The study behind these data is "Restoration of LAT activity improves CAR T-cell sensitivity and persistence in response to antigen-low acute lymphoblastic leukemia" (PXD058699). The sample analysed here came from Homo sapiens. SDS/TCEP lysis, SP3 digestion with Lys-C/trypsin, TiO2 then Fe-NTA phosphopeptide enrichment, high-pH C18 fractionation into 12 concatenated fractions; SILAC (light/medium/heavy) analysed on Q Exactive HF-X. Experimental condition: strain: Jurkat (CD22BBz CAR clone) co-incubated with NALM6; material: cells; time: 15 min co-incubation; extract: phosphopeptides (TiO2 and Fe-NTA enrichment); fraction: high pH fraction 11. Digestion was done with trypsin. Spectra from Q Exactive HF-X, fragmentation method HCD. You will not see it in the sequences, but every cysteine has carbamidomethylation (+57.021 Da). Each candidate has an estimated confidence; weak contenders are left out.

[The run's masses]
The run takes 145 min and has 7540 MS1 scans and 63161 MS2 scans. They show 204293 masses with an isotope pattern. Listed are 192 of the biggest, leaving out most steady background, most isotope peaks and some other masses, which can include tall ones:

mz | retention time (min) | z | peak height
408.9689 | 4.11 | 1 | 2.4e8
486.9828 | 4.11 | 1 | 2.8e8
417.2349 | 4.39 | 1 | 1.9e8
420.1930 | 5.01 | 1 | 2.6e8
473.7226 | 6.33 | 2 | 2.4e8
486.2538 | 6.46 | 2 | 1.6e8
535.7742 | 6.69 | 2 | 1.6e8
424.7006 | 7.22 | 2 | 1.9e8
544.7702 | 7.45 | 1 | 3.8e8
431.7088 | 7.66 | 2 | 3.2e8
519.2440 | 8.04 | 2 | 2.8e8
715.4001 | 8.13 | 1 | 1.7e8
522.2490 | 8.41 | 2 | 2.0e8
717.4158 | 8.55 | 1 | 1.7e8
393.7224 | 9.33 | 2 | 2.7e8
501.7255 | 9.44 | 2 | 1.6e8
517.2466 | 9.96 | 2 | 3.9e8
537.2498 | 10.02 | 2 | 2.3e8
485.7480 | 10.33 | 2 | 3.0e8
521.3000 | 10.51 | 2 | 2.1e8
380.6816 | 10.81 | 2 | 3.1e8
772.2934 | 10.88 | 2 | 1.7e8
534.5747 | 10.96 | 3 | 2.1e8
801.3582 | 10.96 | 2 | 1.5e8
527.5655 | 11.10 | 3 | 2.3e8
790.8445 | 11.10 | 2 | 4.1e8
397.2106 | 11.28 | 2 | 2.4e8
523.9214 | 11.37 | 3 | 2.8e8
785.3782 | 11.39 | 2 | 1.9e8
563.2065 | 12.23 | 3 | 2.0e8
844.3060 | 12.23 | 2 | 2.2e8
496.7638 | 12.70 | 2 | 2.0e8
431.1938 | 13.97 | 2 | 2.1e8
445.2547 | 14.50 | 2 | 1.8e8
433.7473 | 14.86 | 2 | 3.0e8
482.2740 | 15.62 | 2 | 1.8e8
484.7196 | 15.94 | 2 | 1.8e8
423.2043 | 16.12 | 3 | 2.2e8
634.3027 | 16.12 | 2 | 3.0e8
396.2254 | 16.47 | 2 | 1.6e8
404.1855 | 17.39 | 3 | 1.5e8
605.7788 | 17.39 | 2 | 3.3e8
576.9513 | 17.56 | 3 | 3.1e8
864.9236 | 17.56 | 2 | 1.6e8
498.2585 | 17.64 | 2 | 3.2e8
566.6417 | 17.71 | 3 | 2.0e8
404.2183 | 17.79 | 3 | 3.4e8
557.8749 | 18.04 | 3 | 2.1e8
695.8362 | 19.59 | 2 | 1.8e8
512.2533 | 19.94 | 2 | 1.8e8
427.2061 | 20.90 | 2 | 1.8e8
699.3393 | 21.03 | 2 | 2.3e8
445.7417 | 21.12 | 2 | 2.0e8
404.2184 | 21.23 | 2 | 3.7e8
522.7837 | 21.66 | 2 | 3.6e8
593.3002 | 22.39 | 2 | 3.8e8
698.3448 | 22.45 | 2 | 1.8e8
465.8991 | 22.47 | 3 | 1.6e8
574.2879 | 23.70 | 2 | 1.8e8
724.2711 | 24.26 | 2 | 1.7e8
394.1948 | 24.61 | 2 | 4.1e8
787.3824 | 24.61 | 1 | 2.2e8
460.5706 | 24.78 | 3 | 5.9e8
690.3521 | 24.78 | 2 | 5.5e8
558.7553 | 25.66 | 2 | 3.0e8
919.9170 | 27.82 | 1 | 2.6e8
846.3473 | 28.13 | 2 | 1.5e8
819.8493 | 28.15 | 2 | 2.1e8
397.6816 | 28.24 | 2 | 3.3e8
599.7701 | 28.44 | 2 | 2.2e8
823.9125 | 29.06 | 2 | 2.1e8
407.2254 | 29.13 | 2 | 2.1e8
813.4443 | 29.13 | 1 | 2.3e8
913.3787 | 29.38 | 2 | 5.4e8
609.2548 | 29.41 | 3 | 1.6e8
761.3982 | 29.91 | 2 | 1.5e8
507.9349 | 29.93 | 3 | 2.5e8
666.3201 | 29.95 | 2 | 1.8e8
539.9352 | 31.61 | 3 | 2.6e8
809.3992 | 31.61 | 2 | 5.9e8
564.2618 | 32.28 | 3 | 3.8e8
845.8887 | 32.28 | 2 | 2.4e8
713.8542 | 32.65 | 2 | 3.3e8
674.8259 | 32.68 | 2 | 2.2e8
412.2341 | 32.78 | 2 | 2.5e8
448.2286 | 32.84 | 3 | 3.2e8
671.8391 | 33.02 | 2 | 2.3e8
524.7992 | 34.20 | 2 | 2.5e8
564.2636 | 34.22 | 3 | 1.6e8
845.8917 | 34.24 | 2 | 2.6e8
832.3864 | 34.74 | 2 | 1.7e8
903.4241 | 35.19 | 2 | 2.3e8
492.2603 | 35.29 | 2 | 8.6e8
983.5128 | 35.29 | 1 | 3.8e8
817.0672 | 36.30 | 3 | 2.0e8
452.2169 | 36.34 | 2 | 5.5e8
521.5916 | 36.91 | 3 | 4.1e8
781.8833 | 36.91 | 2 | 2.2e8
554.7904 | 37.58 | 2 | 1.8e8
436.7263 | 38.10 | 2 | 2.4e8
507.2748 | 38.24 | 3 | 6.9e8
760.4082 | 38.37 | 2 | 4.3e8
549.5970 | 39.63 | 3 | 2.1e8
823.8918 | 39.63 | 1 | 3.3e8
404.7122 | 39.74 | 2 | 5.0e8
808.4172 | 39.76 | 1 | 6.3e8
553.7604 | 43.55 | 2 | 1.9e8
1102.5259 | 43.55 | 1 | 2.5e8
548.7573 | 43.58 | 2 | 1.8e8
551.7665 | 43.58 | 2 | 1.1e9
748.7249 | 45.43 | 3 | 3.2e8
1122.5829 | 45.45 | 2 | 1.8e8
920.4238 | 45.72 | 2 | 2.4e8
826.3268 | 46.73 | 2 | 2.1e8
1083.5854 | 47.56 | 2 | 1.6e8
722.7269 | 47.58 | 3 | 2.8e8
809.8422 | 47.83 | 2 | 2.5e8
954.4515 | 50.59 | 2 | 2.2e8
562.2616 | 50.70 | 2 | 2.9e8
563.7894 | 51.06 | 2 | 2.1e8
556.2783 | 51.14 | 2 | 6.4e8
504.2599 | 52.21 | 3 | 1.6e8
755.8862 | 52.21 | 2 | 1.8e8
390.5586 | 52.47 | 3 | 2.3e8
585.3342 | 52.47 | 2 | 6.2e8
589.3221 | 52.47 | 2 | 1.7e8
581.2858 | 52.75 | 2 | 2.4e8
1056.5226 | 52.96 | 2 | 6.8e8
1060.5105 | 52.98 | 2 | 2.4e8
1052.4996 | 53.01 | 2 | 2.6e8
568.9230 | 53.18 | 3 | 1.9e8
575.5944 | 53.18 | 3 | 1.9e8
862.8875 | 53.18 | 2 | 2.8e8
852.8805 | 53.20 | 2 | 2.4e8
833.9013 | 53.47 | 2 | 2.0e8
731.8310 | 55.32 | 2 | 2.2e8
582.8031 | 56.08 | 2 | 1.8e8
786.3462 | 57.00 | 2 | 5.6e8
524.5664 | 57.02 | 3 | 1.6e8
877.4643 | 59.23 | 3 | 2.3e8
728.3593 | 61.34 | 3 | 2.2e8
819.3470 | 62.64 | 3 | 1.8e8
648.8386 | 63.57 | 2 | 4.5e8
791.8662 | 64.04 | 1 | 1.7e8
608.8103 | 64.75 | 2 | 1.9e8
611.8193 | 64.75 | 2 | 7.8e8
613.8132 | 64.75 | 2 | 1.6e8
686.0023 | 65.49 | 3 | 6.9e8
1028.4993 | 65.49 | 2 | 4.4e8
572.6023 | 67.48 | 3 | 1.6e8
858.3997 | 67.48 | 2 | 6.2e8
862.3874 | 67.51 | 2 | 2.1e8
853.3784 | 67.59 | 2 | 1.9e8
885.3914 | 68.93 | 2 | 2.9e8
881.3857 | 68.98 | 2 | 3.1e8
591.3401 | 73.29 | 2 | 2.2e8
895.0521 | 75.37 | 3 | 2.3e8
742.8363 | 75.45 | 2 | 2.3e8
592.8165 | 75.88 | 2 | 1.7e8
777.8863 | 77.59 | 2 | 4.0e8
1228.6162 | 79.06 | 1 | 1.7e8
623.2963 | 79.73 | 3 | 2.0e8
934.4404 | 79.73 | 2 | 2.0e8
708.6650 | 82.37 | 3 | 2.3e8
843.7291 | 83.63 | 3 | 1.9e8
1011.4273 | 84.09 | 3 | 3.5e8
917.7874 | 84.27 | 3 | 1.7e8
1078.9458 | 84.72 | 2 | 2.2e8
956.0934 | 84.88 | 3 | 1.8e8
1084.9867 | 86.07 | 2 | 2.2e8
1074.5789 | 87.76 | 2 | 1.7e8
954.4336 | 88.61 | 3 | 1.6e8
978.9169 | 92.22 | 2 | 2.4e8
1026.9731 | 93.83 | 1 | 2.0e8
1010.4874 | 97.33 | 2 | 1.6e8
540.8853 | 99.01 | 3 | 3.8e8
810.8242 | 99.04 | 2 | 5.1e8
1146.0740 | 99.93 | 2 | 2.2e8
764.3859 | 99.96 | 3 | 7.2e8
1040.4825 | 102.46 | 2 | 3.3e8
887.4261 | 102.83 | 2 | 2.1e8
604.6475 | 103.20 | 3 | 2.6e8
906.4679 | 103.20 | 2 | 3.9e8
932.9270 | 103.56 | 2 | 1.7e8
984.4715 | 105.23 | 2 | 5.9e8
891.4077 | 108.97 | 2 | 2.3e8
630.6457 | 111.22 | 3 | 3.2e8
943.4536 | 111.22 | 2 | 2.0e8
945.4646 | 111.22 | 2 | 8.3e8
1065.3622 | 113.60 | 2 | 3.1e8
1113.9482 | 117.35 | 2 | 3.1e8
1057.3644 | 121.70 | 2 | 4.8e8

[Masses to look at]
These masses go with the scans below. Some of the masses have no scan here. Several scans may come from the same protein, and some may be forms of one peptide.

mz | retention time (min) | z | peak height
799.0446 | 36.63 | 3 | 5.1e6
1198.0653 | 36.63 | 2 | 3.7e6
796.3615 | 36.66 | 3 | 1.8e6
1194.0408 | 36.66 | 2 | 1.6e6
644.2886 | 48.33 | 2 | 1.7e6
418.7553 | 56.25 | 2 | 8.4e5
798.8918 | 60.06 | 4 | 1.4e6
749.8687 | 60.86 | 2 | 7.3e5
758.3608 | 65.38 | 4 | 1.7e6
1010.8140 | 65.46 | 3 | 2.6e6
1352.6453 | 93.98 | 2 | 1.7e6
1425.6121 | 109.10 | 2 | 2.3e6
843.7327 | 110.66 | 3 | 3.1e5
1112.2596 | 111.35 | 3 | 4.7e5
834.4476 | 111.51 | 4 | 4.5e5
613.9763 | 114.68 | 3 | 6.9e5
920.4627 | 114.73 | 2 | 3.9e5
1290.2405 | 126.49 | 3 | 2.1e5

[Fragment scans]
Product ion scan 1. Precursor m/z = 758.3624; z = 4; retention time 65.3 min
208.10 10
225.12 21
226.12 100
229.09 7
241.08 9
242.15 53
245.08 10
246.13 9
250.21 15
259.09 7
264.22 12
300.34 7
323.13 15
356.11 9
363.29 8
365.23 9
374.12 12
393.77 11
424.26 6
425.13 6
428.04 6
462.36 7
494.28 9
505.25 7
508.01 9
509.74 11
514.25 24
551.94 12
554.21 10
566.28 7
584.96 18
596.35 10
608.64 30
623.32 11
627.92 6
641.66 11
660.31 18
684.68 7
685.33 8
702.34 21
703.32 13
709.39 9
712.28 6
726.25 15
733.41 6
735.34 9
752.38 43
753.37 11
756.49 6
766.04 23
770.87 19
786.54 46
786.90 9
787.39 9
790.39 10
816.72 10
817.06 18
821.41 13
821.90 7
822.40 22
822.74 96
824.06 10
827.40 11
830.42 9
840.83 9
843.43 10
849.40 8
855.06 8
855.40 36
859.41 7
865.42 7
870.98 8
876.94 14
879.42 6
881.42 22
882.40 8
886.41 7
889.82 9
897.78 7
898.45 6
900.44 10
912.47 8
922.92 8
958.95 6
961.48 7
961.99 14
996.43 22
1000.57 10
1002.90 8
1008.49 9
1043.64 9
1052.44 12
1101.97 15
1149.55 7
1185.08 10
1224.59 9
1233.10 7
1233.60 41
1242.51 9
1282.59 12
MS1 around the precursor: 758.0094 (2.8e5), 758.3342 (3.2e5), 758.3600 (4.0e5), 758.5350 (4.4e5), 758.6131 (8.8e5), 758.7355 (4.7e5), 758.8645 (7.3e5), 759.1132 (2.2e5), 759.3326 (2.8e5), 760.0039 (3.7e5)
Putative IDs:
* IQPQPPDEDGDHS[Phospho]DK[Label:2H(4)]EDEQPQVVVLK[Label:2H(4)]	high, 90%
Source protein: Uncharacterized protein KIAA1143 (KIAA1143, Q96AT1)
Peaks accounted for: 225.12 = b2-NH3; 242.15 = b2; 264.22 = y2; 363.29 = y3; 393.77 = y7^2; 462.36 = y4; 786.54 = y7; 855.40 = y22^3; 870.98 = y15-H3PO4^2; 1043.64 = y9; 1185.08 = y21-H3PO4^2; 1233.60 = y22-H3PO4^2; 1282.59 = y22^2

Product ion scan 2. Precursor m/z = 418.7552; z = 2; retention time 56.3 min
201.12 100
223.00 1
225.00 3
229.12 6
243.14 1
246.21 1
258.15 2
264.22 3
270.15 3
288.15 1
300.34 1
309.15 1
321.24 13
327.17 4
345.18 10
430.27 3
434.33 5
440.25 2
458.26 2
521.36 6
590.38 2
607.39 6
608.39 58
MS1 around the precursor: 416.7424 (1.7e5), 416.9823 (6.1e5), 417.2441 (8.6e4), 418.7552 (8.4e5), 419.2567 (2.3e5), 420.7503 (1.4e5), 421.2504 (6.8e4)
Putative IDs:
* DISSIGLK[Label:2H(4)]	very high, 99%
Source protein: Cullin-associated NEDD8-dissociated protein 1 (CAND1, Q86VP6)
Peaks accounted for: 201.12 = a2; 229.12 = b2; 246.21 = y2-H2O; 258.15 = int(SIG); 264.22 = y2; 288.15 = a3; 321.24 = y3; 345.18 = int(SSIG); 434.33 = y4; 521.36 = y5; 590.38 = y6-H2O; 608.39 = y6

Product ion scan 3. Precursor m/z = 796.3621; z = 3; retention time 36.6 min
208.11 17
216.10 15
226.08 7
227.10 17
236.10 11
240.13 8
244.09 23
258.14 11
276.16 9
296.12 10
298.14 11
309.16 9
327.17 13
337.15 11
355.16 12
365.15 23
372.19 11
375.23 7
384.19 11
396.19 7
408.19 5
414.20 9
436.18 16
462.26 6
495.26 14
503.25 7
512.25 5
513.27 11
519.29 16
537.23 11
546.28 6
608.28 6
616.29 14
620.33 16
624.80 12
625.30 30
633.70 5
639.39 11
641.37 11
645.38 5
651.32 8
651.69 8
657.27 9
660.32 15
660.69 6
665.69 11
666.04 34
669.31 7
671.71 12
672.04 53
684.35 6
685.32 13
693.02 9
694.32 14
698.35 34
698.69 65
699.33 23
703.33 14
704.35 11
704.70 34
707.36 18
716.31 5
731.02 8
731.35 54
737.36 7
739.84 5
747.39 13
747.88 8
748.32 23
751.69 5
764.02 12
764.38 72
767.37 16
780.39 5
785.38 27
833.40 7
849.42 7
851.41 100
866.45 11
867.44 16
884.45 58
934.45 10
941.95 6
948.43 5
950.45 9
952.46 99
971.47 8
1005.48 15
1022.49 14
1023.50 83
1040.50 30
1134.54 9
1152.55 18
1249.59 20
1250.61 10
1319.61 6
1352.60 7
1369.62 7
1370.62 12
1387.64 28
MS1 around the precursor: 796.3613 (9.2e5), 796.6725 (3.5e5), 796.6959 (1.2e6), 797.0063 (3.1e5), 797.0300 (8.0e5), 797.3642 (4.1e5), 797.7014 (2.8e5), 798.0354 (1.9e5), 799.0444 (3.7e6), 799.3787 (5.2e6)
Putative IDs:
* NEKPTQSVSS[Phospho]PEATSGSTGSVEK	high, 95%
* NEKPTQSVS[Phospho]SPEATSGSTGSVEK	very low, 5%
The site of the modification is ambiguous.
Source protein: Histone-lysine N-methyltransferase NSD3 (NSD3, Q9BZ95)
Peaks accounted for (first sequence): 216.10 = a2; 226.08 = b2-H2O; 227.10 = int(PE); 244.09 = b2; 258.14 = y2-H2O; 276.16 = y2; 298.14 = int(PEA); 309.16 = int(PTQ-H2O); 327.17 = int(PTQ); 355.16 = b3-NH3; 372.19 = b3; 375.23 = y3; 384.19 = b7-H2O^2; 414.20 = int(PTQS); 462.26 = y4; 503.25 = y11-H2O^2; 512.25 = y11^2; 513.27 = int(PTQSV); 616.29 = y13-H2O^2; 620.33 = y6; 625.30 = y13^2; 698.35 = b6; 703.33 = y15-H3PO4^2; 707.36 = y7; 764.38 = y8; 767.37 = b7-H2O; 785.38 = b7; 833.40 = y9-H2O; 851.41 = y9; 866.45 = b8-H2O; 884.45 = b8; 934.45 = y10-H2O; 952.46 = y10; 1005.48 = y11-H2O; 1023.50 = y11; 1040.50 = b10-H3PO4; 1134.54 = y12-H2O; 1152.55 = y12; 1249.59 = y13

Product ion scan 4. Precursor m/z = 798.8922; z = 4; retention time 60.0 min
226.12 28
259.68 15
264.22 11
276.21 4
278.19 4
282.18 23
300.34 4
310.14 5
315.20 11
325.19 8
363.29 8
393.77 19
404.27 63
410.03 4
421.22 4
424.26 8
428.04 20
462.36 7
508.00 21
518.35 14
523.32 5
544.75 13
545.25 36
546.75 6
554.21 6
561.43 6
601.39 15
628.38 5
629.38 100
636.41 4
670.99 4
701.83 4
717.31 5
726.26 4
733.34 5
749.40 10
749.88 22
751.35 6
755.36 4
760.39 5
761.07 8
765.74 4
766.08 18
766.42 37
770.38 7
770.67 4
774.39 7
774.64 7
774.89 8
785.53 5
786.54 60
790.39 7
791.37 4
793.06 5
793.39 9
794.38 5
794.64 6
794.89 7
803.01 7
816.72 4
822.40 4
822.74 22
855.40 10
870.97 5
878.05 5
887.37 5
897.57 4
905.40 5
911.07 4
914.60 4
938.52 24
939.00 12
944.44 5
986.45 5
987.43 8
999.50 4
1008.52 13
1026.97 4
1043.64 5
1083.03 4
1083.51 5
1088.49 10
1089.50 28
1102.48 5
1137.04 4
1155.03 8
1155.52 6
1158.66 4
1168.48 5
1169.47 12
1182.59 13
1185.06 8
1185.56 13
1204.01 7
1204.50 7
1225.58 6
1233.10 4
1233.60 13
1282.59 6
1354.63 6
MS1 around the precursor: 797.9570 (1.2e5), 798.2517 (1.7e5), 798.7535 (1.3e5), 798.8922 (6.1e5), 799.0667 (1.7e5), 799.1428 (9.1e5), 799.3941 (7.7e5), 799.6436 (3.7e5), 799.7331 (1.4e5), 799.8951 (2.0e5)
Relative to scan 1, the neutral mass is about 162.12 Da heavier. Shared peaks include that scan's y2, y3, y4, y7, y7^2, y9, y22^2 and y22^3. Shifted by that mass: scan 1's b2 to 404.27 (b3 here).
Putative IDs:
* R[Label:13C(6)]IQPQPPDEDGDHS[Phospho]DK[Label:2H(4)]EDEQPQVVVLK[Label:2H(4)]	very high, 99%
Source protein: Uncharacterized protein KIAA1143 (KIAA1143, Q96AT1)
Peaks accounted for: 226.12 = int(QP); 264.22 = y2; 276.21 = b2; 310.14 = int(PPD); 315.20 = b5^2; 325.19 = int(PQV); 363.29 = y3; 393.77 = y7^2; 404.27 = b3; 424.26 = int(PQVV); 462.36 = y4; 554.21 = int(PPDED); 561.43 = y5; 601.39 = a5; 629.38 = b5; 636.41 = int(PQVVVL); 670.99 = y17^3; 717.31 = b18^3; 774.39 = parent-H3PO4^4; 774.64 = parent-H3PO4^4+i; 774.89 = parent-H3PO4^4+2i; 786.54 = y7; 794.64 = parent-NH3^4; 794.89 = parent-NH3^4+i; 803.01 = b20^3; 855.40 = y22^3; 870.97 = y15-H3PO4^2; 878.05 = b22^3; 887.37 = b15^2; 897.57 = y8-NH3; 911.07 = b23^3; 914.60 = y8; 938.52 = b8; 1043.64 = y9; 1155.03 = b20-H3PO4^2; 1158.66 = y10; 1182.59 = b10; 1185.06 = y21-H3PO4^2; 1185.56 = y21-H3PO4^2+i; 1204.01 = b20^2; 1233.60 = y22-H3PO4^2; 1282.59 = y22^2; 1354.63 = b12

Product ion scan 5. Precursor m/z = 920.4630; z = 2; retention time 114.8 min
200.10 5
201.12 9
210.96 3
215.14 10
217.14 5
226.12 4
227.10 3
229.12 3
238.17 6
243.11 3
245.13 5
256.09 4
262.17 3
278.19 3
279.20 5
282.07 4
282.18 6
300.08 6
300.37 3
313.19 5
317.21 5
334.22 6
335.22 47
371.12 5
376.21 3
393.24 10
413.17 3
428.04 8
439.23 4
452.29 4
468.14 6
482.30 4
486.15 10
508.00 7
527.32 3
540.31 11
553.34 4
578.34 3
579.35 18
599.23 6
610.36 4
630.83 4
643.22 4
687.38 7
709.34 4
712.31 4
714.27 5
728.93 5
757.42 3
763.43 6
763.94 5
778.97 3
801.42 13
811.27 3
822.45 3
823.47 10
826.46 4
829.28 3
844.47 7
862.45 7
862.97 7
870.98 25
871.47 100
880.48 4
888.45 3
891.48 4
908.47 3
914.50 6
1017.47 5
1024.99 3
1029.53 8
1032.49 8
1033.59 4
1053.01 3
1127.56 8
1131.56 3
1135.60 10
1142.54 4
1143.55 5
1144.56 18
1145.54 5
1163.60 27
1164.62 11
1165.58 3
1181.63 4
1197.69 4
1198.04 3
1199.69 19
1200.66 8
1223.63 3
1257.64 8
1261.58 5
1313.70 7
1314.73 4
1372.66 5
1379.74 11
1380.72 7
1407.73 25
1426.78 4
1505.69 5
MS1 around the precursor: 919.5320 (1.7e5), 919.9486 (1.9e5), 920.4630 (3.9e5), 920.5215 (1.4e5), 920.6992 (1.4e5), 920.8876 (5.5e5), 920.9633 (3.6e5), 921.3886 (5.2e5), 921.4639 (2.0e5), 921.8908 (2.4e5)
Putative IDs:
* SES[Phospho]NR[Label:13C(6)]FPLPFPFPSK[Label:2H(4)]	low, 50%
* S[Phospho]ESNR[Label:13C(6)]FPLPFPFPSK[Label:2H(4)]	low, 45%
The site of the modification is ambiguous.
Source protein: Integrator complex subunit 14 (INTS14, Q96SY0)
Peaks accounted for (first sequence): 238.17 = y2; 317.21 = y3-H2O; 335.22 = y3; 482.30 = y4; 579.35 = y5; 630.83 = b11-H3PO4^2; 643.22 = b5-NH3; 709.34 = b6-H3PO4; 728.93 = y12^2; 763.43 = y13-H3PO4^2; 823.47 = y7; 871.47 = parent-H3PO4^2; 1033.59 = y9; 1163.60 = b10-H3PO4; 1261.58 = b10; 1407.73 = b12-H3PO4; 1505.69 = b12

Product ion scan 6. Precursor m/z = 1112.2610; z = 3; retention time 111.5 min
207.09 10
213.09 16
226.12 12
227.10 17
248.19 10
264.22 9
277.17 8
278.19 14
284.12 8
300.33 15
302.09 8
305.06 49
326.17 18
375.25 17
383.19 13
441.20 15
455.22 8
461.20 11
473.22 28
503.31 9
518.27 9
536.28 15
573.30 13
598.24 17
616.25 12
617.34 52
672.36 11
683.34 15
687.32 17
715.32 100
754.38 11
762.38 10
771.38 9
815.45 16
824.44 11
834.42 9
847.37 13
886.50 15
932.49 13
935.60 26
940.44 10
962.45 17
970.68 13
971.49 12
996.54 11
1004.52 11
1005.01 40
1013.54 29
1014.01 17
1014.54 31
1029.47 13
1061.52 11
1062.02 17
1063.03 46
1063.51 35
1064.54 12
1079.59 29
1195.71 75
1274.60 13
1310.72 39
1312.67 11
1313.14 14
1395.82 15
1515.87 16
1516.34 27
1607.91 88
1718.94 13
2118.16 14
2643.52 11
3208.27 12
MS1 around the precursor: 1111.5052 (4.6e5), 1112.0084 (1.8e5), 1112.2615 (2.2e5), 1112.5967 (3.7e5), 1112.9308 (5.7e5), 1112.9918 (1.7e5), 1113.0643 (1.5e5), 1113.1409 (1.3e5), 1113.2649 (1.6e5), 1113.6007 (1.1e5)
Putative IDs:
* HS[Phospho]PTLVPTATK[Label:2H(4)]PDAVQPDSLPYPQYLAVIK[Label:2H(4)]	high, 90%
Source protein: Mediator of RNA polymerase II transcription subunit 29 (MED29, Q9NX70)
Peaks accounted for: 207.09 = b2-H3PO4; 213.09 = int(PD); 226.12 = int(QP); 264.22 = y2; 284.12 = int(PDA); 305.06 = b2; 383.19 = int(PDAV); 503.31 = int(PTATK[Label:2H(4)]); 518.27 = b5-H3PO4; 573.30 = int(PQYLA); 598.24 = b5-H2O; 616.25 = b5; 617.34 = b6-H3PO4; 687.32 = a6; 715.32 = b6; 815.45 = b8-H3PO4; 886.50 = b9-H3PO4; 935.60 = y8; 1005.01 = b19-H2O^2; 1014.01 = b19^2; 1061.52 = b20-H2O^2; 1062.02 = b20-NH3^2; 1079.59 = parent-H3PO4^3; 1195.71 = y10; 1310.72 = y24^2; 1313.14 = b24^2; 1395.82 = y12; 1515.87 = y28^2; 1607.91 = y14; 1718.94 = y15-NH3; 2118.16 = y19

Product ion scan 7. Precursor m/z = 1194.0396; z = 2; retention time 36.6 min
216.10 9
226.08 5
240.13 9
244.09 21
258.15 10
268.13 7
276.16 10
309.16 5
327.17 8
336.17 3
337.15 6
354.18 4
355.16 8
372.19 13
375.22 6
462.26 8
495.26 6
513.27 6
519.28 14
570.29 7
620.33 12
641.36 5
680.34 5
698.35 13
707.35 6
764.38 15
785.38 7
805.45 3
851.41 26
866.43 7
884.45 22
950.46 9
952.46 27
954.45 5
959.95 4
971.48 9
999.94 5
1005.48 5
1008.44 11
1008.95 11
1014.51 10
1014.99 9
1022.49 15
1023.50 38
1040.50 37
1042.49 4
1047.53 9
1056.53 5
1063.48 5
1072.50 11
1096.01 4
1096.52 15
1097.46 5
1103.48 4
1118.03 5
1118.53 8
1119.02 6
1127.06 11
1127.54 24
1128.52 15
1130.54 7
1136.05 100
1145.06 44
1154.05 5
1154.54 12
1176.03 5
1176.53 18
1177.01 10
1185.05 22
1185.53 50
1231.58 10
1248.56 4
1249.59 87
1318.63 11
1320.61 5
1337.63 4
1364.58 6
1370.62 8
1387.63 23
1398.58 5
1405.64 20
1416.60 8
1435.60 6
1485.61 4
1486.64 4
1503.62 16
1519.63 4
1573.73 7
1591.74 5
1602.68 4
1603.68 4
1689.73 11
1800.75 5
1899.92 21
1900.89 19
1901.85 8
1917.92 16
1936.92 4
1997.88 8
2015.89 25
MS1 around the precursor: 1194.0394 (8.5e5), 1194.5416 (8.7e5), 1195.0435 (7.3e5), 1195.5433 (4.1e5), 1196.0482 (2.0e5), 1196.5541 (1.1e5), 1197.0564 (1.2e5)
Same neutral mass as scan 3, at another charge and at about the same time. Recurring here: that scan's y4, y6, y7, y8, y9, y10, y11 and y13.
Putative IDs:
* NEKPTQSVSS[Phospho]PEATSGSTGSVEK	very high, 99%
Source protein: Histone-lysine N-methyltransferase NSD3 (NSD3, Q9BZ95)
Peaks accounted for: 216.10 = a2; 226.08 = b2-H2O; 244.09 = b2; 258.15 = y2-H2O; 276.16 = y2; 309.16 = int(PTQ-H2O); 327.17 = int(PTQ); 354.18 = b3-H2O; 355.16 = b3-NH3; 372.19 = b3; 375.22 = y3; 462.26 = y4; 513.27 = int(PTQSV); 519.28 = y5; 570.29 = b5; 620.33 = y6; 680.34 = b6-H2O; 698.35 = b6; 707.35 = y7; 764.38 = y8; 785.38 = b7; 851.41 = y9; 866.43 = b8-H2O; 884.45 = b8; 952.46 = y10; 954.45 = b9-NH3; 971.48 = b9; 999.94 = y20-NH3^2; 1005.48 = y11-H2O; 1008.44 = y20^2; 1023.50 = y11; 1040.50 = b10-H3PO4; 1063.48 = y21-H2O^2; 1072.50 = y21^2; 1128.52 = y22-NH3^2; 1145.06 = parent-H3PO4^2; 1185.05 = parent-H2O^2; 1185.53 = parent-NH3^2; 1231.58 = y13-H2O; 1249.59 = y13; 1318.63 = y14-H3PO4; 1337.63 = b13-H3PO4; 1364.58 = b12; 1398.58 = y14-H2O; 1405.64 = y15-H3PO4; 1416.60 = y14; 1435.60 = b13; 1485.61 = y15-H2O; 1503.62 = y15; 1519.63 = b14-NH3; 1591.74 = y17-H3PO4; 1602.68 = y16; 1603.68 = y16+i; 1689.73 = y17; 1800.75 = y18-NH3; 1917.92 = y20-H3PO4; 1997.88 = y20-H2O; 2015.89 = y20

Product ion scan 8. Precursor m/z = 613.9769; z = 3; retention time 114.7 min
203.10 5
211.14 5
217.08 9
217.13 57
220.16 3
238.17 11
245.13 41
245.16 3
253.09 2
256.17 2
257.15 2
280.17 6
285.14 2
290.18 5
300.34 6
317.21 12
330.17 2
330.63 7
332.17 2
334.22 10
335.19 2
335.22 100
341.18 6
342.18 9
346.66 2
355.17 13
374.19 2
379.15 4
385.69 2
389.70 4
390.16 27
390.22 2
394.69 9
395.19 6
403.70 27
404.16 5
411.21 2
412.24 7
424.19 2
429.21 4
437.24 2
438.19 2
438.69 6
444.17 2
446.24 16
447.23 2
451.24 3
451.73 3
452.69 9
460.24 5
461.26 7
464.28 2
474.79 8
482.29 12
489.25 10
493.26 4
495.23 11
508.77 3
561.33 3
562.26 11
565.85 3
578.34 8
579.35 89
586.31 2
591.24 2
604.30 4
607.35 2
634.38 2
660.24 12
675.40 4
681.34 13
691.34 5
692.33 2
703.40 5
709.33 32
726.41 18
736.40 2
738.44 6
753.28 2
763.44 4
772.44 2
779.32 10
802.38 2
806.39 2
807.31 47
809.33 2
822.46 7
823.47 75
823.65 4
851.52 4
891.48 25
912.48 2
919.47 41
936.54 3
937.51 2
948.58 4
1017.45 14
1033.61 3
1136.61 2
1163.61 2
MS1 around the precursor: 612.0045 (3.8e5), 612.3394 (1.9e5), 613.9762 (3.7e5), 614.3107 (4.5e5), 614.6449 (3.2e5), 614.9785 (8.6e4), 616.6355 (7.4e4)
Putative IDs:
* SES[Phospho]NR[Label:13C(6)]FPLPFPFPSK[Label:2H(4)]	high, 90%
* S[Phospho]ESNR[Label:13C(6)]FPLPFPFPSK[Label:2H(4)]	very low, 10%
The site of the modification is ambiguous.
Source protein: Integrator complex subunit 14 (INTS14, Q96SY0)
Peaks accounted for (first sequence): 211.14 = int(PL); 217.08 = b2; 217.13 = int(FP-CO); 220.16 = y2-H2O; 238.17 = y2; 245.13 = int(FP); 290.18 = y5^2; 317.21 = y3-H2O; 330.63 = b5^2; 335.22 = y3; 342.18 = int(PFP); 355.17 = b6-H3PO4^2; 403.70 = b7-H3PO4^2; 404.16 = b6^2; 412.24 = y7^2; 429.21 = int(PFPS); 444.17 = b7-NH3^2; 452.69 = b7^2; 460.24 = b8-H3PO4^2; 464.28 = y4-H2O; 482.29 = y4; 489.25 = int(PFPF); 508.77 = b9-H3PO4^2; 561.33 = y5-H2O; 562.26 = b5-H3PO4; 579.35 = y5; 586.31 = int(PFPFP); 591.24 = int(S[Phospho]NR[Label:13C(6)]F); 660.24 = b5; 709.33 = b6-H3PO4; 726.41 = y6; 763.44 = y13-H3PO4^2; 779.32 = a6; 806.39 = b7-H3PO4; 807.31 = b6; 823.47 = y7; 919.47 = b8-H3PO4; 936.54 = y8; 1017.45 = b8; 1033.61 = y9; 1163.61 = b10-H3PO4

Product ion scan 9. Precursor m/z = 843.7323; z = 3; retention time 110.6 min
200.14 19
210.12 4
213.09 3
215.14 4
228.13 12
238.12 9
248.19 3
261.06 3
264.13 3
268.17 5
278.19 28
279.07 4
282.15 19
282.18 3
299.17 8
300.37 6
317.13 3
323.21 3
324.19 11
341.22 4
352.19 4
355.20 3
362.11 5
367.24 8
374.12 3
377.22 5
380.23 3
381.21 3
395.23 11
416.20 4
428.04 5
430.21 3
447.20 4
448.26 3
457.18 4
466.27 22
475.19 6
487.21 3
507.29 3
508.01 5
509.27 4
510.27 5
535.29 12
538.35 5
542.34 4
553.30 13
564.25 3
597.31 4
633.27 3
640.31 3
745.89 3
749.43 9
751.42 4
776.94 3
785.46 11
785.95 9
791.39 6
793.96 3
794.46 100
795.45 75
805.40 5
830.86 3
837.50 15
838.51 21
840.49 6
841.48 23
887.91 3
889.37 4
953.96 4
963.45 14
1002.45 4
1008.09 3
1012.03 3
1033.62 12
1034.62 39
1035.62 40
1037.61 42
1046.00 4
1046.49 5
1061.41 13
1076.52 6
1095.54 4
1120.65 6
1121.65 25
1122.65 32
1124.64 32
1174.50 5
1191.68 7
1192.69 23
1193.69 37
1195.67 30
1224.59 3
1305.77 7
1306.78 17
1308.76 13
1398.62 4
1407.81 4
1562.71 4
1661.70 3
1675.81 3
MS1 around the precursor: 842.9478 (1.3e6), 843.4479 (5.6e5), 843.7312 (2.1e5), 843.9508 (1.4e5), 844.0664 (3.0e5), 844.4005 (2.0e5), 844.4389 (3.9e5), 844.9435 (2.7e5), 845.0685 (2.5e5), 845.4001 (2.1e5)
Putative IDs:
* QVLGQMVIDEELLGDGHSYS[Phospho]PR[Label:13C(6)]	high, 90%
* QVLGQMVIDEELLGDGHS[Phospho]YSPR[Label:13C(6)]	very low, 5%
The site of the modification is ambiguous.
Source protein: Proteasome subunit beta type-4 (PSMB4, P28070)
Peaks accounted for (first sequence): 200.14 = a2; 210.12 = b2-H2O; 228.13 = b2; 278.19 = y2; 323.21 = b3-H2O; 324.19 = b3-NH3; 341.22 = b3; 380.23 = b4-H2O; 381.21 = b4-NH3; 509.27 = b5-NH3; 510.27 = y4-H3PO4; 597.31 = y5-H3PO4; 640.31 = b6-NH3; 791.39 = y7-H3PO4; 830.86 = y14^2; 889.37 = y7; 963.45 = y9-H3PO4; 1002.45 = y17^2; 1046.00 = y19-H3PO4^2; 1061.41 = y9; 1076.52 = y10-H3PO4; 1095.54 = b10-H2O; 1174.50 = y10; 1224.59 = b11-H2O; 1398.62 = y12-H2O; 1562.71 = y14-H3PO4; 1675.81 = y15-H3PO4

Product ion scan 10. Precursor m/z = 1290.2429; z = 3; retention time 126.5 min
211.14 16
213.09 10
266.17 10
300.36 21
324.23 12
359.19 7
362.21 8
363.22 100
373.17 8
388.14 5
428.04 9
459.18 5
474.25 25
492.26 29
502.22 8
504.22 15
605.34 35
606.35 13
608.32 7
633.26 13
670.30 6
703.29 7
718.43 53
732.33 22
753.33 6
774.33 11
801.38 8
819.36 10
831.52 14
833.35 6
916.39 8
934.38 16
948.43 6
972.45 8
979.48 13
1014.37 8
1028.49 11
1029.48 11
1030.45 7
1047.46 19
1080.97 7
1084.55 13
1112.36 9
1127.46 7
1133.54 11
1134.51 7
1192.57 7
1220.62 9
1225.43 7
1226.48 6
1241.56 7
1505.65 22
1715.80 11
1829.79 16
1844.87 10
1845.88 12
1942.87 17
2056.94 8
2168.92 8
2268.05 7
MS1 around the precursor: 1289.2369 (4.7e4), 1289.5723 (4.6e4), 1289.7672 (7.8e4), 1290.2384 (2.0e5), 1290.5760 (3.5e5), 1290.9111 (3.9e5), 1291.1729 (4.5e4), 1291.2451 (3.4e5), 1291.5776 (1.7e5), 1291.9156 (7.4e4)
Putative IDs:
* MDTGVEVSDIGSQDAPIILS[Phospho]DS[Phospho]EEEEMIILEPDK[Label:2H(4)]	very high, 99%
Source protein: Exosome complex component RRP45 (EXOSC9, Q06265)
Peaks accounted for: 211.14 = int(PI); 213.09 = int(PD); 266.17 = y2; 324.23 = int(PII); 363.22 = y3; 373.17 = int(DTGV); 474.25 = y4-H2O; 492.26 = y4; 504.22 = b5; 605.34 = y5; 633.26 = b6; 718.43 = y6; 732.33 = b7; 819.36 = b8; 831.52 = y7; 916.39 = b9-H2O; 934.38 = b9; 1028.49 = y17-H3PO4^2; 1047.46 = b10; 1133.54 = y19-H3PO4^2; 1220.62 = y10; 1505.65 = b15; 1715.80 = b17; 1829.79 = y15-H3PO4; 1942.87 = y16-H3PO4

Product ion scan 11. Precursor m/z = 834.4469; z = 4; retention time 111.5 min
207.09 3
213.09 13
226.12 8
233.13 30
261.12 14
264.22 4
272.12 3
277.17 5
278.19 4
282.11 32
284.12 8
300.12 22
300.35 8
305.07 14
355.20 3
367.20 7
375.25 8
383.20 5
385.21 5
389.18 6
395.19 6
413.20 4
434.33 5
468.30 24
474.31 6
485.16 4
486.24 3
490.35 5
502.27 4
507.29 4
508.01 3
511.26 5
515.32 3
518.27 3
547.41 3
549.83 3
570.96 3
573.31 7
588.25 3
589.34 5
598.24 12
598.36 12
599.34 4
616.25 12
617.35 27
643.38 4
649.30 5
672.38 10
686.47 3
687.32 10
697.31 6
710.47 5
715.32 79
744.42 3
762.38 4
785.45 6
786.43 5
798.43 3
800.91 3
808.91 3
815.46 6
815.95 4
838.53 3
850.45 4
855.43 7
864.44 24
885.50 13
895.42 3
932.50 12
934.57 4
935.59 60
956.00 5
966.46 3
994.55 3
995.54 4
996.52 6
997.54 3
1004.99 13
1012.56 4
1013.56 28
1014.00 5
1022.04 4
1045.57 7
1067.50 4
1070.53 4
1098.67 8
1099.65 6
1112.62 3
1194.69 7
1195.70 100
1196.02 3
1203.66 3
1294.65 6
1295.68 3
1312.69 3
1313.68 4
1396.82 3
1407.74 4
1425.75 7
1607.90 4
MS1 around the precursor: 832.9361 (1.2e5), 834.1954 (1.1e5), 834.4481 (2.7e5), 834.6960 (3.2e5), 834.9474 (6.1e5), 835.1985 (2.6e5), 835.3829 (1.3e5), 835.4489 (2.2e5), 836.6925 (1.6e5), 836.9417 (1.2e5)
Same neutral mass as scan 6, in a different charge state and at about the same time. Recurring here: scan 6's b2, b5, b6, b19^2, y2, y8, y10 and y14.
Putative IDs:
* HS[Phospho]PTLVPTATK[Label:2H(4)]PDAVQPDSLPYPQYLAVIK[Label:2H(4)]	high, 90%
Source protein: Mediator of RNA polymerase II transcription subunit 29 (MED29, Q9NX70)
Peaks accounted for: 207.09 = b2-H3PO4; 213.09 = int(PD); 226.12 = int(QP); 233.13 = int(PY-CO); 261.12 = int(PY); 264.22 = y2; 282.11 = int(PDS-H2O); 284.12 = int(PDA); 300.12 = int(PDS); 305.07 = b2; 383.20 = int(PDAV); 389.18 = int(YPQ); 413.20 = int(PDSL); 434.33 = y4; 468.30 = y8^2; 485.16 = b4-H2O; 486.24 = int(PYPQ); 502.27 = int(PQYL); 511.26 = int(PDAVQ); 518.27 = b5-H3PO4; 547.41 = y5; 549.83 = y9^2; 573.31 = int(PQYLA); 588.25 = a5; 598.24 = b5-H2O; 598.36 = y10^2; 616.25 = b5; 617.35 = b6-H3PO4; 649.30 = int(PYPQY); 672.38 = int(PQYLAV); 687.32 = a6; 697.31 = b6-H2O; 710.47 = y6; 715.32 = b6; 762.38 = int(PYPQYL); 815.46 = b16-H3PO4^2; 838.53 = y7; 855.43 = b16-H2O^2; 864.44 = b16^2; 895.42 = b8-H2O; 935.59 = y8; 966.46 = b9-H2O; 1004.99 = b19-H2O^2; 1014.00 = b19^2; 1067.50 = b10-H2O; 1070.53 = b20^2; 1098.67 = y9; 1195.70 = y10; 1607.90 = y14

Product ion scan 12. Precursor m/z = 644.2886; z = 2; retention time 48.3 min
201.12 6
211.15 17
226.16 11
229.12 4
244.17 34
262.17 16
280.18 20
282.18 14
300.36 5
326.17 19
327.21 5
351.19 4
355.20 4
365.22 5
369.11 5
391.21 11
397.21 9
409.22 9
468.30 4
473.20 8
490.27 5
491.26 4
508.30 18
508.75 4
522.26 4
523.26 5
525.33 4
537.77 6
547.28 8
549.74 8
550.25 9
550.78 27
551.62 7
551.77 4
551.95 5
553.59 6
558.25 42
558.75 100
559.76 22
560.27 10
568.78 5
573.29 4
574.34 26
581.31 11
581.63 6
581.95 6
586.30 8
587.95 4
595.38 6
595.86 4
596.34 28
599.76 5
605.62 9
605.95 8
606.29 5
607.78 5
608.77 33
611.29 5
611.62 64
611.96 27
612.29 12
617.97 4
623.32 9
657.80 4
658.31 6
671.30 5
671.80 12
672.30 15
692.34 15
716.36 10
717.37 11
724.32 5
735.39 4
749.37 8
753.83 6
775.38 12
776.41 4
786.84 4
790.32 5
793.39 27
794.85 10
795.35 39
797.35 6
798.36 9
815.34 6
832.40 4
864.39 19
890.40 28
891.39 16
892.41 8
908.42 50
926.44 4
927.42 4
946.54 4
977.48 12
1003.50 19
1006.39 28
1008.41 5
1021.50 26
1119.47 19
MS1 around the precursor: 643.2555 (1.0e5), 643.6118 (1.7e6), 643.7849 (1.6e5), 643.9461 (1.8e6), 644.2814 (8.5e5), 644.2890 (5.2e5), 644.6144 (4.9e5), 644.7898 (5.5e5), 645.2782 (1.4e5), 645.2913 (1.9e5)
Putative IDs:
* APIDTS[Phospho]DVEEK[Label:2H(4)]	very high, 98%
Source protein: Exosome complex component RRP45 (EXOSC9, Q06265)
Peaks accounted for: 262.17 = y2-H2O; 280.18 = y2; 282.18 = b3; 326.17 = int(PID); 391.21 = y3-H2O; 397.21 = b4; 409.22 = y3; 491.26 = y4-NH3; 508.30 = y4; 599.76 = y10-H2O^2; 606.29 = y5-NH3; 608.77 = y10^2; 623.32 = y5; 692.34 = y6-H3PO4; 790.32 = y6; 793.39 = y7-H3PO4; 908.42 = y8-H3PO4; 1006.39 = y8; 1021.50 = y9-H3PO4; 1119.47 = y9

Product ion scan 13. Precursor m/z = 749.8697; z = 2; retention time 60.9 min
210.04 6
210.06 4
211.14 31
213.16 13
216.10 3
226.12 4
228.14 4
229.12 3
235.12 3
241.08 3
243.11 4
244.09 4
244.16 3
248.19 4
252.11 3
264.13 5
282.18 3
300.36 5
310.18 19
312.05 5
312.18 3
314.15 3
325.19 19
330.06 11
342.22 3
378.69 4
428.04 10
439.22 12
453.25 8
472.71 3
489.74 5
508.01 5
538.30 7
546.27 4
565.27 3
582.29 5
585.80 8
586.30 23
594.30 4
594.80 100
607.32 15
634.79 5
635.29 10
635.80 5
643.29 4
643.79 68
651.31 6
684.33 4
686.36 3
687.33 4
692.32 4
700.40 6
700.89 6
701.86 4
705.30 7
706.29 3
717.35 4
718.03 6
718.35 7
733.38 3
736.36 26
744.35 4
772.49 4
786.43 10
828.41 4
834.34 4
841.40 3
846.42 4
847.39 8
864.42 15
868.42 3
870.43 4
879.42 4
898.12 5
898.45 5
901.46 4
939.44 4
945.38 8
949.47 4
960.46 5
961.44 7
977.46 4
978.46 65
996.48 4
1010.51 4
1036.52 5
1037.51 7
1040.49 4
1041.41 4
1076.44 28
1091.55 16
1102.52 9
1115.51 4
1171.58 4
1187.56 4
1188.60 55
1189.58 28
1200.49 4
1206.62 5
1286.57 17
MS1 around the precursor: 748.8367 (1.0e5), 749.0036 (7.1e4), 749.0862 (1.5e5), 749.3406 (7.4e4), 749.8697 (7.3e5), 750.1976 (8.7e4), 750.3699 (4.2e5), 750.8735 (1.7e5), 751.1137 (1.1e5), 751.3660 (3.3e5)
Putative IDs:
* LVPLNQES[Phospho]VEER[Label:13C(6)]	very high, 99%
Source protein: Nuclear pore complex protein Nup93 (NUP93, Q8N1F7)
Peaks accounted for: 211.14 = int(PL); 213.16 = b2; 228.14 = int(LN); 229.12 = int(VE); 243.11 = int(NQ); 310.18 = y2; 325.19 = int(PLN); 439.22 = y3; 489.74 = y8-H3PO4^2; 538.30 = y4; 546.27 = y9-H3PO4^2; 582.29 = int(PLNQE); 594.80 = y10-H3PO4^2; 607.32 = y5-H3PO4; 634.79 = y10-H2O^2; 635.29 = y10-NH3^2; 643.79 = y10^2; 684.33 = y11-H2O^2; 700.89 = parent-H3PO4^2; 705.30 = y5; 736.36 = y6-H3PO4; 834.34 = y6; 864.42 = y7-H3PO4; 945.38 = y7-NH3; 961.44 = b8; 978.46 = y8-H3PO4; 1076.44 = y8; 1091.55 = y9-H3PO4; 1188.60 = y10-H3PO4; 1286.57 = y10

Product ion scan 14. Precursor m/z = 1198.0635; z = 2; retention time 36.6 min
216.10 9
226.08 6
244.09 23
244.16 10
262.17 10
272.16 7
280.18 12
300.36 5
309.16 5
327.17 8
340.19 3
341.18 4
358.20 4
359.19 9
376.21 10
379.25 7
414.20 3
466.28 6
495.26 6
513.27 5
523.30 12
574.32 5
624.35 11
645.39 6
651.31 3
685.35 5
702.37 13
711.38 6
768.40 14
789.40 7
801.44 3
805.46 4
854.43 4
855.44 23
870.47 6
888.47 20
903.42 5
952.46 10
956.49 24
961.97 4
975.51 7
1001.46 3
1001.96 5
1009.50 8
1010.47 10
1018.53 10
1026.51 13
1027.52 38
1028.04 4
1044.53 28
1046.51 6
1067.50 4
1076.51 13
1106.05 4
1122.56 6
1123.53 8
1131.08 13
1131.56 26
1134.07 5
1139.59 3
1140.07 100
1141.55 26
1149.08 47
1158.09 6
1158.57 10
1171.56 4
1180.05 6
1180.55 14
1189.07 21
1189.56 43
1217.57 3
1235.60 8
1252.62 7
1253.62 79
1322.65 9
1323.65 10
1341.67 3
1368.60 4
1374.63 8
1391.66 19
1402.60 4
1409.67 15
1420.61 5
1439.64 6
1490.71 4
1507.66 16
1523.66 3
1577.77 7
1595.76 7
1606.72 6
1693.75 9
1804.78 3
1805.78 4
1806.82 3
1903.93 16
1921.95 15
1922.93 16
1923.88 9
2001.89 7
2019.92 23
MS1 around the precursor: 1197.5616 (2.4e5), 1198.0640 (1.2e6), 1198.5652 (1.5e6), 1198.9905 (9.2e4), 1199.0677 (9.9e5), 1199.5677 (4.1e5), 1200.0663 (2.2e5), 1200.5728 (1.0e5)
Putative IDs:
* NEK[Label:2H(4)]PTQSVSS[Phospho]PEATSGSTGSVEK[Label:2H(4)]	very high, 99%
Source protein: Histone-lysine N-methyltransferase NSD3 (NSD3, Q9BZ95)
Peaks accounted for: 216.10 = a2; 226.08 = b2-H2O; 244.09 = b2; 262.17 = y2-H2O; 280.18 = y2; 309.16 = int(PTQ-H2O); 327.17 = int(PTQ); 358.20 = b3-H2O; 359.19 = b3-NH3; 376.21 = b3; 379.25 = y3; 414.20 = int(PTQS); 466.28 = y4; 513.27 = int(PTQSV); 523.30 = y5; 574.32 = b5; 624.35 = y6; 685.35 = b6-NH3; 702.37 = b6; 711.38 = y7; 768.40 = y8; 789.40 = b7; 855.44 = y9; 870.47 = b8-H2O; 888.47 = b8; 956.49 = y10; 975.51 = b9; 1001.46 = y20-H2O^2; 1001.96 = y20-H2O^2+i; 1009.50 = y11-H2O; 1010.47 = y20^2; 1027.52 = y11; 1044.53 = b10-H3PO4; 1076.51 = y21^2; 1149.08 = parent-H3PO4^2; 1189.56 = parent-NH3^2; 1235.60 = y13-H2O; 1253.62 = y13; 1322.65 = y14-H3PO4; 1323.65 = y14-H3PO4+i; 1341.67 = b13-H3PO4; 1368.60 = b12; 1402.60 = y14-H2O; 1409.67 = y15-H3PO4; 1420.61 = y14; 1439.64 = b13; 1507.66 = y15; 1523.66 = b14-NH3; 1595.76 = y17-H3PO4; 1606.72 = y16; 1693.75 = y17; 1804.78 = y18-NH3; 1805.78 = y18-NH3+i; 1921.95 = y20-H3PO4; 2001.89 = y20-H2O; 2019.92 = y20

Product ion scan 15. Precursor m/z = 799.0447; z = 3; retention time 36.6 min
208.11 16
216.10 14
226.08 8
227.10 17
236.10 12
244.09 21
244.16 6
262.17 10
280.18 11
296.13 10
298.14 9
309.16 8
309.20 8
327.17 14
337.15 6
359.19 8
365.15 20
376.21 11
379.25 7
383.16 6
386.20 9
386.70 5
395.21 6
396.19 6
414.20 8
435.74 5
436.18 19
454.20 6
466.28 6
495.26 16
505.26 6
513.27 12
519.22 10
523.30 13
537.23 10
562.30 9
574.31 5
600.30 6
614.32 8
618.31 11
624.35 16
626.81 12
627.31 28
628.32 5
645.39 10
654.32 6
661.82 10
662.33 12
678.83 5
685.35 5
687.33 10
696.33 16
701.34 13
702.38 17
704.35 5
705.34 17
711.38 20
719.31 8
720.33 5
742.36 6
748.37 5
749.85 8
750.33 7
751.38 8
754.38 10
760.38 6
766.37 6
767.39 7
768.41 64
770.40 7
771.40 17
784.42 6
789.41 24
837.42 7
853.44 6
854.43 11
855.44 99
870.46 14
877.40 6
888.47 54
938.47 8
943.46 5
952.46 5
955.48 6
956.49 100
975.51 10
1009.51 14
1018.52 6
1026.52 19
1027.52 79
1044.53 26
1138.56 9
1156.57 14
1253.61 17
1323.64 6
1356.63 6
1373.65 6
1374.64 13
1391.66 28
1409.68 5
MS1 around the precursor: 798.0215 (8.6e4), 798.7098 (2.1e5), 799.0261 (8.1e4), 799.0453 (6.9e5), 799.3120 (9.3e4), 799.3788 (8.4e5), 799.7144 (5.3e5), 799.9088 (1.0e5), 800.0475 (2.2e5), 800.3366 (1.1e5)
Same neutral mass as scan 14, at another charge and at about the same time. Shared peaks include scan 14's y5, y6, y7, y8, y9, y10, y11 and y13.
Putative IDs:
* NEK[Label:2H(4)]PTQSVSS[Phospho]PEATSGSTGSVEK[Label:2H(4)]	very high, 99%
Source protein: Histone-lysine N-methyltransferase NSD3 (NSD3, Q9BZ95)
Peaks accounted for: 216.10 = a2; 226.08 = b2-H2O; 227.10 = int(PE); 244.09 = b2; 262.17 = y2-H2O; 280.18 = y2; 298.14 = int(PEA); 309.16 = int(PTQ-H2O); 327.17 = int(PTQ); 359.19 = b3-NH3; 376.21 = b3; 379.25 = y3; 386.20 = b7-H2O^2; 395.21 = b7^2; 414.20 = int(PTQS); 435.74 = b8-H2O^2; 466.28 = y4; 505.26 = y11-H2O^2; 513.27 = int(PTQSV); 523.30 = y5; 574.31 = b5; 618.31 = y13-H2O^2; 624.35 = y6; 661.82 = y14-H3PO4^2; 662.33 = y14-H3PO4^2+i; 685.35 = b6-NH3; 702.38 = b6; 705.34 = y15-H3PO4^2; 711.38 = y7; 720.33 = b13^2; 751.38 = y8-NH3; 768.41 = y8; 771.40 = b7-H2O; 789.41 = b7; 837.42 = y9-H2O; 855.44 = y9; 870.46 = b8-H2O; 888.47 = b8; 938.47 = y10-H2O; 956.49 = y10; 975.51 = b9; 1009.51 = y11-H2O; 1027.52 = y11; 1044.53 = b10-H3PO4; 1138.56 = y12-H2O; 1156.57 = y12; 1253.61 = y13; 1409.68 = y15-H3PO4

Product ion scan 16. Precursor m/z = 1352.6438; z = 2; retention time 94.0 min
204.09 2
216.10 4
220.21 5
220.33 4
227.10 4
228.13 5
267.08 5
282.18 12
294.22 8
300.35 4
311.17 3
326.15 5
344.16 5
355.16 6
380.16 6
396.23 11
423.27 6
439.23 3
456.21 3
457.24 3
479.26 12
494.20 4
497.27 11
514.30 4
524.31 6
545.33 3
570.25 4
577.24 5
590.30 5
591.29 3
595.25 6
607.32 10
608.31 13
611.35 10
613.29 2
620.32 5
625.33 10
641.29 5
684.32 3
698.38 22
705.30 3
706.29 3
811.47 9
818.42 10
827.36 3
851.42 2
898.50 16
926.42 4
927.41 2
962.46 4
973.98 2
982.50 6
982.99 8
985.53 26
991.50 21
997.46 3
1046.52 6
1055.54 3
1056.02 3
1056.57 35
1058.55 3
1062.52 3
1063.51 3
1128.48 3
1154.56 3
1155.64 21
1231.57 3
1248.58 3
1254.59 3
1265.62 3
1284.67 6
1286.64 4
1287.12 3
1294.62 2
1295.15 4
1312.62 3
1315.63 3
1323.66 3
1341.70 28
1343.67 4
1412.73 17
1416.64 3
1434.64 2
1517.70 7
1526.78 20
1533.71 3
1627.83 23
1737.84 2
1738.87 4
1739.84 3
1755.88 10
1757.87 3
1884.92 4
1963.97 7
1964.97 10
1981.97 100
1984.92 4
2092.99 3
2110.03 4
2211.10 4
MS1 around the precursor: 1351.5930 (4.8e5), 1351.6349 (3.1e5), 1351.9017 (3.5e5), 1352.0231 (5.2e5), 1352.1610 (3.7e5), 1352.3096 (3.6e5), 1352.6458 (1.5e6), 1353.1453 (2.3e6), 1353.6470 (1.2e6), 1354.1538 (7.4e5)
Putative IDs:
* S[Phospho]VLNTQPEQTNAGEVASSLSSTEIR[Label:13C(6)]	very high, 99%
Source protein: Histone-lysine N-methyltransferase NSD3 (NSD3, Q9BZ95)
Peaks accounted for: 216.10 = int(NT); 227.10 = int(PE); 228.13 = int(LN); 267.08 = b2; 282.18 = b3-H3PO4; 294.22 = y2; 326.15 = int(NTQ-H2O); 344.16 = int(NTQ); 355.16 = int(QPE); 380.16 = b3; 396.23 = b4-H3PO4; 423.27 = y3; 456.21 = int(TQPE); 457.24 = int(LNTQ); 494.20 = b4; 497.27 = b5-H3PO4; 524.31 = y4; 570.25 = int(PEQTN); 577.24 = b5-H2O; 595.25 = b5; 611.35 = y5; 625.33 = b6-H3PO4; 641.29 = int(PEQTNA); 698.38 = y6; 705.30 = b6-H2O; 706.29 = b6-NH3; 811.47 = y7; 851.42 = b8-H3PO4; 898.50 = y8; 982.50 = y19-H2O^2; 982.99 = y19-NH3^2; 985.53 = y9; 991.50 = y19^2; 1046.52 = y20-H2O^2; 1055.54 = y20^2; 1056.57 = y10; 1154.56 = y22-NH3^2; 1155.64 = y11; 1265.62 = b12-H3PO4; 1284.67 = y12; 1341.70 = y13; 1412.73 = y14; 1526.78 = y15; 1627.83 = y16; 1738.87 = y17-NH3; 1755.88 = y17; 1884.92 = y18; 1963.97 = y19-H2O; 1964.97 = y19-NH3; 1981.97 = y19; 2092.99 = y20-NH3; 2110.03 = y20; 2211.10 = y21

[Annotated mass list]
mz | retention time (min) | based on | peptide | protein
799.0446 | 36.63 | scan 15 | NEK[Label:2H(4)]PTQSVSS[Phospho]PEATSGSTGSVEK[Label:2H(4)] | NSD3
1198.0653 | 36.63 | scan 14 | NEK[Label:2H(4)]PTQSVSS[Phospho]PEATSGSTGSVEK[Label:2H(4)] | NSD3
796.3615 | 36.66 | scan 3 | NEKPTQSVSS[Phospho]PEATSGSTGSVEK (site uncertain) | NSD3
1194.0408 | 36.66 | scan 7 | NEKPTQSVSS[Phospho]PEATSGSTGSVEK | NSD3
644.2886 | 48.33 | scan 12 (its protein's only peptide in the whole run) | APIDTS[Phospho]DVEEK[Label:2H(4)] | EXOSC9 (rests on one peptide)
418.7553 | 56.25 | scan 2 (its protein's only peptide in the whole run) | DISSIGLK[Label:2H(4)] | CAND1 (rests on one peptide)
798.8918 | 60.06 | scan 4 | R[Label:13C(6)]IQPQPPDEDGDHS[Phospho]DK[Label:2H(4)]EDEQPQVVVLK[Label:2H(4)] | KIAA1143
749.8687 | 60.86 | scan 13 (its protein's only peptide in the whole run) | LVPLNQES[Phospho]VEER[Label:13C(6)] | NUP93 (rests on one peptide)
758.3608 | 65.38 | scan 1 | IQPQPPDEDGDHS[Phospho]DK[Label:2H(4)]EDEQPQVVVLK[Label:2H(4)] | KIAA1143
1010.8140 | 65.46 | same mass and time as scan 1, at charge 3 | IQPQPPDEDGDHS[Phospho]DK[Label:2H(4)]EDEQPQVVVLK[Label:2H(4)] | KIAA1143
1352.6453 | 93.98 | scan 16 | S[Phospho]VLNTQPEQTNAGEVASSLSSTEIR[Label:13C(6)] | NSD3
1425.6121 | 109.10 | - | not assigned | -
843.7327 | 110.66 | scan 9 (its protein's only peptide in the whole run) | QVLGQMVIDEELLGDGHSYS[Phospho]PR[Label:13C(6)] (site uncertain) | PSMB4 (rests on one peptide)
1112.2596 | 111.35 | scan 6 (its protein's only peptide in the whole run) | HS[Phospho]PTLVPTATK[Label:2H(4)]PDAVQPDSLPYPQYLAVIK[Label:2H(4)] | MED29 (rests on one peptide)
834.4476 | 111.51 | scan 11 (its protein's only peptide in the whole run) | HS[Phospho]PTLVPTATK[Label:2H(4)]PDAVQPDSLPYPQYLAVIK[Label:2H(4)] | MED29 (rests on one peptide)
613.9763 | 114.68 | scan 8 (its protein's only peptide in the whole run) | SES[Phospho]NR[Label:13C(6)]FPLPFPFPSK[Label:2H(4)] (site uncertain) | INTS14 (rests on one peptide)
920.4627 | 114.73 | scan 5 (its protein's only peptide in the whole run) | SES[Phospho]NR[Label:13C(6)]FPLPFPFPSK[Label:2H(4)] (site uncertain) | INTS14 (rests on one peptide)
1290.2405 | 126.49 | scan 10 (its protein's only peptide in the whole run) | MDTGVEVSDIGSQDAPIILS[Phospho]DS[Phospho]EEEEMIILEPDK[Label:2H(4)] | EXOSC9 (rests on one peptide)

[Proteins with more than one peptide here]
- Scans 1 and 4: 2 peptides of Uncharacterized protein KIAA1143 (KIAA1143, Q96AT1). These scans cover residues 37-63 of its 154 residues.
- Scans 3, 7, 14, 15 and 16: 2 peptides of Histone-lysine N-methyltransferase NSD3 (NSD3, Q9BZ95). These scans cover residues 424-448 and 552-574 of its 1437 residues.
- Scans 10 and 12: 2 peptides of Exosome complex component RRP45 (EXOSC9, Q06265). These scans cover residues 301-311 and 373-406 of its 439 residues.